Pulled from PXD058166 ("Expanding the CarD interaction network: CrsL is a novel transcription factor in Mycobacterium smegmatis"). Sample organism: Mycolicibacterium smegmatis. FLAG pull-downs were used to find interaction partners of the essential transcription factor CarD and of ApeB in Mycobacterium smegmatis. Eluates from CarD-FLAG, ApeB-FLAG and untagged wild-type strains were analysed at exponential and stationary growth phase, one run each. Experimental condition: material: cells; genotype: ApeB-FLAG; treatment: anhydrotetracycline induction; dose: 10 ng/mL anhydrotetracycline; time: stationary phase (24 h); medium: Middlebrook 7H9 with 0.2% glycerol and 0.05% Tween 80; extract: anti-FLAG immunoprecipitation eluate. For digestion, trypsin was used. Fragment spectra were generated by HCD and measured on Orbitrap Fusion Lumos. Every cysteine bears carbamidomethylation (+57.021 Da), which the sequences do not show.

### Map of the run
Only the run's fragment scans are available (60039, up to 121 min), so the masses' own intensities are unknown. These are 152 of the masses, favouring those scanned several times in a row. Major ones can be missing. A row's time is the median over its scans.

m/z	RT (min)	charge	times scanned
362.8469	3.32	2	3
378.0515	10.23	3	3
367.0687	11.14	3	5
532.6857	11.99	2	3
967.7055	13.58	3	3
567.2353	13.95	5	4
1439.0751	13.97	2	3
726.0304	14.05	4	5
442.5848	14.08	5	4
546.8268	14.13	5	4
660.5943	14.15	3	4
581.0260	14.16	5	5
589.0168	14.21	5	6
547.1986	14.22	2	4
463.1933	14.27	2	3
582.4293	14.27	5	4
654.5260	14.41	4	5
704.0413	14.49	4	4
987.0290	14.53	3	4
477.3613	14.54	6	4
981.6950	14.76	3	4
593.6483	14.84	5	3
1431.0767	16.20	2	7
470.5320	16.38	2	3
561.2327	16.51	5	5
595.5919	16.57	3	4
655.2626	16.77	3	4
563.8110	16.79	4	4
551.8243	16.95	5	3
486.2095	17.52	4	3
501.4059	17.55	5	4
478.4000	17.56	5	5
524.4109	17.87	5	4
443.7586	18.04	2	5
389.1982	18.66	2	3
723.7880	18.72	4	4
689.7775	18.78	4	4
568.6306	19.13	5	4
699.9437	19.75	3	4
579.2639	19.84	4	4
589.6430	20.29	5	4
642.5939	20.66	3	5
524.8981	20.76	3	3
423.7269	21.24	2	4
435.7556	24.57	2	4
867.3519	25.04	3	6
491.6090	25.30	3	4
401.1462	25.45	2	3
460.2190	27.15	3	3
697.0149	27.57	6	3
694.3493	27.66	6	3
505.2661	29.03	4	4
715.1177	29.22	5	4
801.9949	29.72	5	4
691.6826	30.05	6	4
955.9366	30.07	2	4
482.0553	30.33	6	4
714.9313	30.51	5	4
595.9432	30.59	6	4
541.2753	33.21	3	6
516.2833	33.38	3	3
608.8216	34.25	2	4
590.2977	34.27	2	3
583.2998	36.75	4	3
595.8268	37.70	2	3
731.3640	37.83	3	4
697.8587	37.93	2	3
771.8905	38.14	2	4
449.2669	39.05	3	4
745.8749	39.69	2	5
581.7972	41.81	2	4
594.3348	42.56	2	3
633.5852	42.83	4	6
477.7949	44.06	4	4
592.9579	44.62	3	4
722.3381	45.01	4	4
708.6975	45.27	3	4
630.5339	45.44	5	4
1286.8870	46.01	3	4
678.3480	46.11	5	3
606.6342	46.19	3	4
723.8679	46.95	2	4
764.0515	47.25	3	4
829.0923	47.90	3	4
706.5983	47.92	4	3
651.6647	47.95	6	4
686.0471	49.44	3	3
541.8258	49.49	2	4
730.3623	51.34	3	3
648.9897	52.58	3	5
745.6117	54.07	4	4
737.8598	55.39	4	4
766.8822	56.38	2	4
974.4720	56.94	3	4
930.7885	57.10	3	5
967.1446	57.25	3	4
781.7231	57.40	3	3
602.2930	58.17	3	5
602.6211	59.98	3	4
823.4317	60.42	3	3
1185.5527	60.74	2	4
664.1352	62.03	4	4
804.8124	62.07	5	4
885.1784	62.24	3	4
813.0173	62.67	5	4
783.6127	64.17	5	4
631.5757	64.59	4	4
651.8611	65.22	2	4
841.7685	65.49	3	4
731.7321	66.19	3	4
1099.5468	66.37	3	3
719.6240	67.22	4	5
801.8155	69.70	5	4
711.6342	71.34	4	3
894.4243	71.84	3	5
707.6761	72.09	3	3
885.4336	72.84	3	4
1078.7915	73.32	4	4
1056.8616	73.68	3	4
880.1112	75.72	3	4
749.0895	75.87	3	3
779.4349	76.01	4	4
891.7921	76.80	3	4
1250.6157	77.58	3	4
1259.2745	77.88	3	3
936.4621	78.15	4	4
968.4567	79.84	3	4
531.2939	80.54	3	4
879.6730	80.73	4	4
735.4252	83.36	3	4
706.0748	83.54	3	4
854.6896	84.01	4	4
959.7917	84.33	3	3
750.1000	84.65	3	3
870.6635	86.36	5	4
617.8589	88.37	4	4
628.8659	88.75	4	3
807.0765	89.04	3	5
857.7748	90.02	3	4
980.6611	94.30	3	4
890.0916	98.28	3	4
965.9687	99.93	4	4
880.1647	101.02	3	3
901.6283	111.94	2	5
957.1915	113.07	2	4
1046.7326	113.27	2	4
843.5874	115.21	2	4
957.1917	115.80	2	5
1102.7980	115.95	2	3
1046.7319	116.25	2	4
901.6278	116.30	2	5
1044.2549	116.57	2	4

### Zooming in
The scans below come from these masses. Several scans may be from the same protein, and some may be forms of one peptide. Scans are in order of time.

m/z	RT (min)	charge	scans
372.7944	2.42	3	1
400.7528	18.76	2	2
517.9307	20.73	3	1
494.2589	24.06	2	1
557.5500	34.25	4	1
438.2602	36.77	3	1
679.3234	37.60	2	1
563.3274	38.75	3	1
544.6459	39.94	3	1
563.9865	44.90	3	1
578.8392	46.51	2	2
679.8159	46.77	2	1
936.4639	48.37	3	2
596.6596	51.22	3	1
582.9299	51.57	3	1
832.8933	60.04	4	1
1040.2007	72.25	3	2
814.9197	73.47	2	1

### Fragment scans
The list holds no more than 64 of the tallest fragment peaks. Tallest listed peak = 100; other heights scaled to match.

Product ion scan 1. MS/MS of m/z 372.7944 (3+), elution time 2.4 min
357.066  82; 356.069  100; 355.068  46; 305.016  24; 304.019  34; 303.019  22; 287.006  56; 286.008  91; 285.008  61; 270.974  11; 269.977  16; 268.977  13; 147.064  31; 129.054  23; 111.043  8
What each peak is: none
Candidates: unknown

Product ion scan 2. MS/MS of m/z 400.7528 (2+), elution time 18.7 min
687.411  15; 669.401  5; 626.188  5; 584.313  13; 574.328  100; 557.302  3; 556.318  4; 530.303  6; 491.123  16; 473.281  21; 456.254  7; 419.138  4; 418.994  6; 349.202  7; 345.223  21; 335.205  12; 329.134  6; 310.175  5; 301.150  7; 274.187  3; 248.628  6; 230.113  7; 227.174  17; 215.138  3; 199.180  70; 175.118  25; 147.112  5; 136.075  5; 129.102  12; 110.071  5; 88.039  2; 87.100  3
What each peak is:
  175.118 y1
  274.187 y2
  345.223 y3
  473.281 y4
  574.328 y5
  687.411 y6
  227.174 b2
  456.254 y4-NH3
  556.318 y5-H2O
  557.302 y5-NH3
  669.401 y6-H2O
  335.205 y6-H2O^2
  199.180 a2
  215.138 int LT
  230.113 int TQ
  301.150 int TQA
Candidates:
1. LLTQAVR | confident
Source protein: Rmt3 (rmt3, Q2YHH8)

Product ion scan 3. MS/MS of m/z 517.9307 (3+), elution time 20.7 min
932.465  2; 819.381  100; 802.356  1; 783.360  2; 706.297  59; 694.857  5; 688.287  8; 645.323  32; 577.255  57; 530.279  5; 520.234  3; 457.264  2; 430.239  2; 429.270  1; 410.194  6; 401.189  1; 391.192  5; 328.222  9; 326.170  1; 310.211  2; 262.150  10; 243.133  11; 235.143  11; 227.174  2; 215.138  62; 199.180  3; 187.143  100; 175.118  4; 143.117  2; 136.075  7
What each peak is:
  175.118 y1
  430.239 y8^2
  530.279 y10^2
  645.323 y12^2
  694.857 y13^2
  235.143 a2
  136.075 immonium Y
Candidates:
1. YVTEAERASGALER | fairly confident
Source protein: Rmt3 (rmt3, Q2YHH8)
Likely interfering peptide: TLLEGEESR, 2+, precursor 517.26. Ions: b2 215.138, y2 262.150, b3 328.222, y3 391.192, b4 457.264, y4 520.234, y5 577.255, y6 706.297, y7 819.381, y8 932.465

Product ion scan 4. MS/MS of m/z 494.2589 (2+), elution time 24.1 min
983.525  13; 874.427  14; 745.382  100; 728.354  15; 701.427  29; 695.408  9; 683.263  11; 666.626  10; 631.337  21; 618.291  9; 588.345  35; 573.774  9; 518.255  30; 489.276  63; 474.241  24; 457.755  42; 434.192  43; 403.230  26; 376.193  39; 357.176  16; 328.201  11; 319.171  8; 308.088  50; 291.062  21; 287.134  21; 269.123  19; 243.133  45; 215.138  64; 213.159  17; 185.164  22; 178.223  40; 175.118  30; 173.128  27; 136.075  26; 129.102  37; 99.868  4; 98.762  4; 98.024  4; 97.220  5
What each peak is:
  175.118 y1
  403.230 y3
  518.255 y4
  631.337 y5
  745.382 y6
  874.427 y7
  243.133 b2
  357.176 b3
  287.134 y2-NH3
  728.354 y6-NH3
  215.138 a2
Candidates:
1. LENLDVER | confident
Source protein: Transposase fusion protein (MSMEI_1628, I7F955)

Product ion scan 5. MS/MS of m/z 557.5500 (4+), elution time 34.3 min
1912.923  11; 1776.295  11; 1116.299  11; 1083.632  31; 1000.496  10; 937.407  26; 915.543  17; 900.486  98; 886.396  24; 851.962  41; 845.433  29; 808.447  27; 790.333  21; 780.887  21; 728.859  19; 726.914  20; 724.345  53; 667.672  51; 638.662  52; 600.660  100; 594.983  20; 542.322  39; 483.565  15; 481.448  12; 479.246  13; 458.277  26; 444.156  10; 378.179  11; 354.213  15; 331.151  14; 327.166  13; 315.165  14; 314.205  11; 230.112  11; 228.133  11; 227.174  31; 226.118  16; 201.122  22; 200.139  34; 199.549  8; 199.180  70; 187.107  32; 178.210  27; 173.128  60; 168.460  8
What each peak is:
  378.179 y3
  331.151 y6^2
  790.333 y7
  937.407 y8
  724.345 y13^2
  780.887 y14^2
  638.662 y17^3
  479.246 y17^4
  667.672 y18^3
  227.174 b2
  314.205 b3
  200.139 y2-H2O
  201.122 y2-NH3
  199.180 a2
  354.213 int PQK
  444.156 int PADC
Candidates:
1. LLSPQKLPEGVKFEPADCAK | fairly confident
Source protein: DUF5642 domain-containing protein (MSMEI_5302, I7GFC5)

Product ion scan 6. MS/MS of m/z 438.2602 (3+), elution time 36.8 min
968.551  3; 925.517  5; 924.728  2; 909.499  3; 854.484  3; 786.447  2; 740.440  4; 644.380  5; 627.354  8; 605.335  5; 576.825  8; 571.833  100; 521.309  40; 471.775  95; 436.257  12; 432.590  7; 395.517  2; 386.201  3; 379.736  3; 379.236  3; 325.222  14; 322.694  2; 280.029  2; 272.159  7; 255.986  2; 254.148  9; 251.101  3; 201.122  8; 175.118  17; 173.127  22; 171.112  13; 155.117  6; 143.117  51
What each peak is:
  175.118 y1
  644.380 y5
  322.694 y5^2
  379.236 y6^2
  436.257 y7^2
  471.775 y8^2
  521.309 y9^2
  571.833 y10^2
  171.112 b2
  272.159 b3
  627.354 y5-NH3
  854.484 y7-NH3
  925.517 y8-NH3
  254.148 b3-H2O
  143.117 a2
  173.127 int TV-CO
  201.122 int TV
  386.201 int TVAN
Candidates:
1. GLTVANLAELRR | confident
Source protein: Large ribosomal subunit protein uL10 (rplJ, A0QS62)

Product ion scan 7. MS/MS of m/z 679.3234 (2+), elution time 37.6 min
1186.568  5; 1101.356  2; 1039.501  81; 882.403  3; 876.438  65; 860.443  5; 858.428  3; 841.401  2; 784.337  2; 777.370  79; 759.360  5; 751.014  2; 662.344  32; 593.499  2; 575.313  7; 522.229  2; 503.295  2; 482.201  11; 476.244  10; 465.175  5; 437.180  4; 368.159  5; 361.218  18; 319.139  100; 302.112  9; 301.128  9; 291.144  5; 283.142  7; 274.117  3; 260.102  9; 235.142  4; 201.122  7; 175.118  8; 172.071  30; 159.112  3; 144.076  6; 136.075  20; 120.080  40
What each peak is:
  175.118 y1
  361.218 y3
  476.244 y4
  575.313 y5
  662.344 y6
  777.370 y7
  876.438 y8
  1039.501 y9
  1186.568 y10
  172.071 b2
  319.139 b3
  482.201 b4
  882.403 b8
  759.360 y7-H2O
  858.428 y8-H2O
  301.128 b3-H2O
  302.112 b3-NH3
  465.175 b4-NH3
  144.076 a2
  291.144 a3
  368.159 int GFY
  120.080 immonium F
  136.075 immonium Y
Candidates:
1. NGFYVDSVDSVR | confident
Source protein: Rmt3 (rmt3, Q2YHH8)

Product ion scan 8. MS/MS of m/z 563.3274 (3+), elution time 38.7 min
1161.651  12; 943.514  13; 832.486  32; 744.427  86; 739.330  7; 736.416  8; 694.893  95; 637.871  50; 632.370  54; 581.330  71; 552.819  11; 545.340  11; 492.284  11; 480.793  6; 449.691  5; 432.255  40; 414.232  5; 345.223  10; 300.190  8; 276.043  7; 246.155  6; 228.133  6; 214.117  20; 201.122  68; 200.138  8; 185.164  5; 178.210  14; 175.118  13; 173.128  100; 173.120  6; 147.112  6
What each peak is:
  175.118 y1
  246.155 y2
  345.223 y3
  432.255 y4
  545.340 y5
  632.370 y6
  832.486 y8
  480.793 y9^2
  552.819 y11^2
  1161.651 y12
  581.330 y12^2
  637.871 y13^2
  694.893 y14^2
  744.427 y15^2
  201.122 b2
  300.190 b3
  414.232 b4
  943.514 b10
  173.128 a2
  200.138 int NL-CO
  214.117 int VN
  228.133 int NL
Candidates:
1. SLVNLGGSKSISISVAR | confident
Source protein: Keratin, type II cytoskeletal 1 (KRT1, P04264, Homo sapiens) (or a close relative), a common contaminant

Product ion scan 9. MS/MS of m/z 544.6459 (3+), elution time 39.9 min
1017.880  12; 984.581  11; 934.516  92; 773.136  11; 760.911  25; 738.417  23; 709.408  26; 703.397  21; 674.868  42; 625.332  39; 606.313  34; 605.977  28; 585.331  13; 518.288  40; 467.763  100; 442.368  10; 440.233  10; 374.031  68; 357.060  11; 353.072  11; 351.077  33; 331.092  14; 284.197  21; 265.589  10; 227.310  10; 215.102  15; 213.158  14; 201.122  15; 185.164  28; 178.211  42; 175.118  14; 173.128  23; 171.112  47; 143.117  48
What each peak is:
  175.118 y1
  440.233 y3
  709.408 y6
  934.516 y8
  467.763 y8^2
  518.288 y9^2
  625.332 y11^2
  674.868 y12^2
  171.112 b2
  284.197 b3
  143.117 a2
  173.128 int VT-CO
  185.164 int VL-CO
  201.122 int VT
  213.158 int VL
  215.102 int VD
Candidates:
1. AVLVDVTPQGLVQHR | confident
Source protein: Transcriptional regulator, MarR family (MSMEI_6726, I7GBY6)

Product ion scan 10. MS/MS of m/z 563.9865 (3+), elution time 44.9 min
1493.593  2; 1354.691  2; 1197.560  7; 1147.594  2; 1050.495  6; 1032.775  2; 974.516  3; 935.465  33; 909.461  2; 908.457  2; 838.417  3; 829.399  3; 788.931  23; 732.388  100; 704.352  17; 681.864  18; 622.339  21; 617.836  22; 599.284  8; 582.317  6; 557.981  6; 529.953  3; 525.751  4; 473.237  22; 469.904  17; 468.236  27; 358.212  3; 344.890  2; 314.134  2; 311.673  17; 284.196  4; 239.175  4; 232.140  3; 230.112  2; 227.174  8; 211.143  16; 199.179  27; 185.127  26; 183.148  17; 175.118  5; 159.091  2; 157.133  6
What each peak is:
  175.118 y1
  908.457 y7
  582.317 y9^2
  617.836 y10^2
  681.864 y11^2
  732.388 y12^2
  788.931 y13^2
  227.174 b2
  199.179 a2
  557.981 precursor-H2O^3
  230.112 int TQ
  159.091 immonium W
  909.461 y7 isotope
Candidates:
1. LLTQAVRAEYWLAR | confident
Source protein: Rmt3 (rmt3, Q2YHH8)
Likely interfering peptide: IAVPLFDPSEPGHVGR, 3+, precursor 564.30. Ions: b2 185.127, y2 232.140, b3 284.196, y6 622.339, y8 838.417, y9 935.465, y10 1050.495, y11 1197.560

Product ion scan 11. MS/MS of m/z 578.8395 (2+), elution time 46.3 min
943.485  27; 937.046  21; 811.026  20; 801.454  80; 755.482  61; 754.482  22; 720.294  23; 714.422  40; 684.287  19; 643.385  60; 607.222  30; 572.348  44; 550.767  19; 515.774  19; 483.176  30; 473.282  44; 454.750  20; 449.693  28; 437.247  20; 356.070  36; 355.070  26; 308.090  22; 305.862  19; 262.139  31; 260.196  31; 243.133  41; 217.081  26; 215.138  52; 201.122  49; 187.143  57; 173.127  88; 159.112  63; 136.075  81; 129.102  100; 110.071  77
What each peak is:
  473.282 y5
  572.348 y6
  643.385 y7
  714.422 y8
  801.454 y9
  243.133 b2
  215.138 a2
Candidates:
1. ELLSAAVAAVRG | confident
Source protein: DUF5642 domain-containing protein (MSMEI_5302, I7GFC5)

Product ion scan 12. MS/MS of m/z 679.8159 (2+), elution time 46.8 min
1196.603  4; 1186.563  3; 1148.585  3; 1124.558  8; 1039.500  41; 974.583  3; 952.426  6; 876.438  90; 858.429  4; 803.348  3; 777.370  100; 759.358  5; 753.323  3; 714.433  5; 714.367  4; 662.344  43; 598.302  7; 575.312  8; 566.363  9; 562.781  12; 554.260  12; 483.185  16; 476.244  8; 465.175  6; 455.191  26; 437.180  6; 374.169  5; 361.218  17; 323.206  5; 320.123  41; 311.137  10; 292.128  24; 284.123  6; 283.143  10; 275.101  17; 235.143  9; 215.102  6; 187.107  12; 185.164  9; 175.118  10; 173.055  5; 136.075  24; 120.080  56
Relative to scan 7, the neutral mass is about 0.99 Da heavier. Shared peaks include scan 7's y3, y4, y5, y6, y7, y8, y9 and y10. Shifted by that mass: scan 7's b2 to 173.055, b3 to 320.123, b4 to 483.185.
What each peak is:
  175.118 y1
  361.218 y3
  476.244 y4
  575.312 y5
  662.344 y6
  777.370 y7
  876.438 y8
  1039.500 y9
  1186.563 y10
  173.055 b2
  320.123 b3
  483.185 b4
  759.358 y7-H2O
  858.429 y8-H2O
  465.175 b4-H2O
  292.128 a3
  455.191 a4
  187.107 int SV
  215.102 int VD
  283.143 int FY-CO
  311.137 int FY
  120.080 immonium F
  136.075 immonium Y
Candidates:
1. N[+0.9840]GFYVDSVDSVR | confident
Source protein: Rmt3 (rmt3, Q2YHH8)

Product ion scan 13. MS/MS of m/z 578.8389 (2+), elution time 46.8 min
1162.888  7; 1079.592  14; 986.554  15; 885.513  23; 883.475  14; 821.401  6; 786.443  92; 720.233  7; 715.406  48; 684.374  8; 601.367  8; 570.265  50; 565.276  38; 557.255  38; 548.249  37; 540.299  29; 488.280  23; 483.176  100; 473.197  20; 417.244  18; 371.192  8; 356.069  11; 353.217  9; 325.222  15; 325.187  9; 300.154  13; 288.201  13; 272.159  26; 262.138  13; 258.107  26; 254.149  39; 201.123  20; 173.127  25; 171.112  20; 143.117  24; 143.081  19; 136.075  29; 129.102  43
Compared with scan 6, the neutral mass is about 156.10 Da lighter. The peaks in common include that scan's b2 and b3. Shifted by that mass: that scan's y5 to 488.280 (y4 here).
What each peak is:
  288.201 y2
  417.244 y3
  488.280 y4
  601.367 y5
  715.406 y6
  786.443 y7
  885.513 y8
  986.554 y9
  171.112 b2
  272.159 b3
  254.149 b3-H2O
  353.217 b4-H2O
  143.117 a2
Candidates:
1. GLTVANLAELR | confident
Source protein: Large ribosomal subunit protein uL10 (rplJ, A0QS62)

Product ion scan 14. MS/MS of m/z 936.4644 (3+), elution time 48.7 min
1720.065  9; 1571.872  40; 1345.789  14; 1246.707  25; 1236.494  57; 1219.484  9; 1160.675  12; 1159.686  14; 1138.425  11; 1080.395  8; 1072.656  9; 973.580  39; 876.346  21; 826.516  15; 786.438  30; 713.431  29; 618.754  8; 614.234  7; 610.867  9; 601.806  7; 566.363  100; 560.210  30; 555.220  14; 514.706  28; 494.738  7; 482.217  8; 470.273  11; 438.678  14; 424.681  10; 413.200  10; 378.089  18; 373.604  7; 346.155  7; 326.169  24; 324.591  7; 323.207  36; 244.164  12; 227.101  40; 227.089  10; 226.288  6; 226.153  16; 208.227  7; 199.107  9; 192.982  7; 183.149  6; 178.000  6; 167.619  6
What each peak is:
  244.164 y2
  566.363 y5
  713.431 y6
  826.516 y7
  973.580 y8
  1072.656 y9
  1159.686 y10
  1246.707 y11
  1345.789 y12
  1571.872 y14
  786.438 y14^2
  378.089 b3
  876.346 b7
  438.678 b7^2
  1236.494 b10
  618.754 b10^2
  226.153 y2-H2O
  560.210 b9-H2O^2
  1219.484 b10-NH3
  199.107 int PE-CO
  227.101 int PE
  323.207 int PPK
  326.169 int VPE
  346.155 int GCK
  413.200 int PEVS
  470.273 int FPPK
Candidates:
1. CGCKPCICTVPEVSSVFIFPPKPK | confident

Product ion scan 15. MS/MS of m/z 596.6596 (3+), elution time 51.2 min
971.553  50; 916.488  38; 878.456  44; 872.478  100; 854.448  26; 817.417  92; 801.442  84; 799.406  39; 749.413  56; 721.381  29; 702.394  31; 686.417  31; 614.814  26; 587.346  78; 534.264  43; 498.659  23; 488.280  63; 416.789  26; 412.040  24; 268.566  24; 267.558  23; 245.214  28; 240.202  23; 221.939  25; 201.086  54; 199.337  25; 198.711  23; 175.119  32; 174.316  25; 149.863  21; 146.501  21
What each peak is:
  175.119 y1
  488.280 y4
  587.346 y5
  686.417 y6
  801.442 y7
  872.478 y8
  971.553 y9
  534.264 b5
  817.417 b8
  916.488 b9
  799.406 b8-H2O
Candidates:
1. APHVEPSVVADVVELAR | confident
Source protein: ATPase associated with various cellular activities AAA_5 (MSMEI_6080, I7GFJ6)

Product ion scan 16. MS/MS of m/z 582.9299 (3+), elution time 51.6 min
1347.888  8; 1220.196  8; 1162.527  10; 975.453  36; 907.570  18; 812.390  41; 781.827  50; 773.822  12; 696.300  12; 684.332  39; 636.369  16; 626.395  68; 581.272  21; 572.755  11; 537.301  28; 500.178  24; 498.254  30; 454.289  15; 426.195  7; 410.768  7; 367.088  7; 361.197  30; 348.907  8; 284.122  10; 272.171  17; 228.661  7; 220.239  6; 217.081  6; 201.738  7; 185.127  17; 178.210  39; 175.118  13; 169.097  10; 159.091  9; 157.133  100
What each peak is:
  175.118 y1
  361.197 y2
  498.254 y3
  684.332 y4
  812.390 y5
  975.453 y6
  581.272 y7^2
  781.827 y11^2
  185.127 b2
  572.755 y7-NH3^2
  157.133 a2
  159.091 immonium W
Candidates:
1. ALGDNDWYQWHWR | confident
Source protein: Rmt3 (rmt3, Q2YHH8)

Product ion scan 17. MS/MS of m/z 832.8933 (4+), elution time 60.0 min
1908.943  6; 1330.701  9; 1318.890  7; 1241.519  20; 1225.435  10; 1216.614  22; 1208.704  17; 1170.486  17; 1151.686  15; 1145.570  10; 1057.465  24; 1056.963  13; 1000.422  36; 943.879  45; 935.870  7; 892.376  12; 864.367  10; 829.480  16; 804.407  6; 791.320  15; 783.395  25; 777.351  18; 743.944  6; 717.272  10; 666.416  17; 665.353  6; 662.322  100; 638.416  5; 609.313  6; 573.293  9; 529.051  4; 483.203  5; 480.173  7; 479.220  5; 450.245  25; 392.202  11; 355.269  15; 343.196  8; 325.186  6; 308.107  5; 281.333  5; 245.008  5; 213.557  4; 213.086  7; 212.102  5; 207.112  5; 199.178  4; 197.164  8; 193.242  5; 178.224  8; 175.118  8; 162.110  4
What each peak is:
  175.118 y1
  450.245 y3
  662.322 y5
  777.351 y6
  892.376 y7
  1170.486 y9
  1241.519 y10
  943.879 y15^2
  1000.422 y16^2
  1056.963 y17^2
  355.269 b3
  666.416 b6
  829.480 b7
  1145.570 b10
  573.293 b10^2
  1216.614 b11
  665.353 b12^2
  213.086 int PD
  308.107 int CF
  480.173 int YSND
  1057.465 y17^2 isotope
Candidates:
1. KLLPDVYSNDALICFNSHAFMDDPDFQR | confident
Source protein: Rmt3 (rmt3, Q2YHH8)

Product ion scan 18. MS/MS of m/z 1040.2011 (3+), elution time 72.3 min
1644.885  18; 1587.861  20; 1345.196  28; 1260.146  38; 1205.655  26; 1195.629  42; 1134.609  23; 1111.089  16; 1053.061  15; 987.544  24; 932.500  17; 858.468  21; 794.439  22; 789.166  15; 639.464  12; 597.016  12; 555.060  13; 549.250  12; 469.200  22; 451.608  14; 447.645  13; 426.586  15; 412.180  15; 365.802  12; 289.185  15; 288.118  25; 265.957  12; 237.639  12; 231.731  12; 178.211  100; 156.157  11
What each peak is:
  289.185 y3
  987.544 y10
  1134.609 y11
  1205.655 y12
  1587.861 y16
  794.439 y16^2
  1644.885 y17
  858.468 y18^2
  1053.061 y21^2
  1195.629 y24^2
  1260.146 y25^2
  1345.196 y27^2
  412.180 b5-H2O
  469.200 b6-H2O
  288.118 int ASE
Candidates:
1. AASEAGIEGLDELFAGPTAIAFVKGEAVDAAK | fairly confident
Source protein: Large ribosomal subunit protein uL10 (rplJ, A0QS62)

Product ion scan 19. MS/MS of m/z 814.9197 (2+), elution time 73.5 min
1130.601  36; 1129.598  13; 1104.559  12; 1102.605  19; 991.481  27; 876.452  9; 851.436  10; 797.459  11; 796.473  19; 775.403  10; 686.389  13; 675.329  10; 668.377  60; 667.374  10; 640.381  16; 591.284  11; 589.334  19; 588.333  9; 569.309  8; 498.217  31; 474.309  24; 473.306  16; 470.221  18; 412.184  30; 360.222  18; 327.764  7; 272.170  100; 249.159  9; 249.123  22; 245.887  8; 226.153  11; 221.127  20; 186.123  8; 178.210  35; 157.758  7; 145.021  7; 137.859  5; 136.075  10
What each peak is:
  272.170 y2
  775.403 y7
  876.452 y8
  991.481 y9
  1104.559 y10
  249.123 b2
  412.184 b3
  221.127 a2
  136.075 immonium Y
Candidates:
1. TFYLLDTFAGLDPR | confident
Source protein: Rmt3 (rmt3, Q2YHH8)

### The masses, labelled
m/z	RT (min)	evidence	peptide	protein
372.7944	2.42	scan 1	unknown	-
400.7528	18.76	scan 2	LLTQAVR	rmt3
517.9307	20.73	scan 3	YVTEAERASGALER	rmt3
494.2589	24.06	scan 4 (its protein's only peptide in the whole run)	LENLDVER	Transposase fusion protein (I7F955) (rests on one peptide)
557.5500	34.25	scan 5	LLSPQKLPEGVKFEPADCAK	DUF5642 domain-containing protein (I7GFC5)
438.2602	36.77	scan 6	GLTVANLAELRR	rplJ
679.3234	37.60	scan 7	NGFYVDSVDSVR	rmt3
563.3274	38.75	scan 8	SLVNLGGSKSISISVAR	KRT1 of Homo sapiens (or a close relative), a contaminant
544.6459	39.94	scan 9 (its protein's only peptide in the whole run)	AVLVDVTPQGLVQHR	Transcriptional regulator, MarR family (I7GBY6) (rests on one peptide)
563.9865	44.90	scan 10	LLTQAVRAEYWLAR	rmt3
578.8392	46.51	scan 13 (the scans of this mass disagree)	GLTVANLAELR	rplJ
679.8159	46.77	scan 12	N[+0.9840]GFYVDSVDSVR	rmt3
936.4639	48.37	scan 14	CGCKPCICTVPEVSSVFIFPPKPK	-
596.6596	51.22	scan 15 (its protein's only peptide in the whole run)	APHVEPSVVADVVELAR	ATPase associated with various cellular activities AAA_5 (I7GFJ6) (rests on one peptide)
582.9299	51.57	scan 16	ALGDNDWYQWHWR	rmt3
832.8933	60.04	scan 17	KLLPDVYSNDALICFNSHAFMDDPDFQR	rmt3
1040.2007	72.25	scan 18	AASEAGIEGLDELFAGPTAIAFVKGEAVDAAK	rplJ
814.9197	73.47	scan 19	TFYLLDTFAGLDPR	rmt3

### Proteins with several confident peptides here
- Scans 2, 3, 7, 10, 12, 16, 17 and 19: 7 peptides of Rmt3 (rmt3, Q2YHH8). These scans cover residues 45-86, 94-106, 150-177 and 184-195 of its 296 residues.
- Scans 5 and 11: 2 peptides of DUF5642 domain-containing protein (MSMEI_5302, I7GFC5). These scans cover residues 73-92 and 222-233 of its 233 residues.
- Scans 6, 13 and 18: 3 peptides of Large ribosomal subunit protein uL10 (rplJ, A0QS62). These scans cover residues 30-41 and 60-91 of its 175 residues.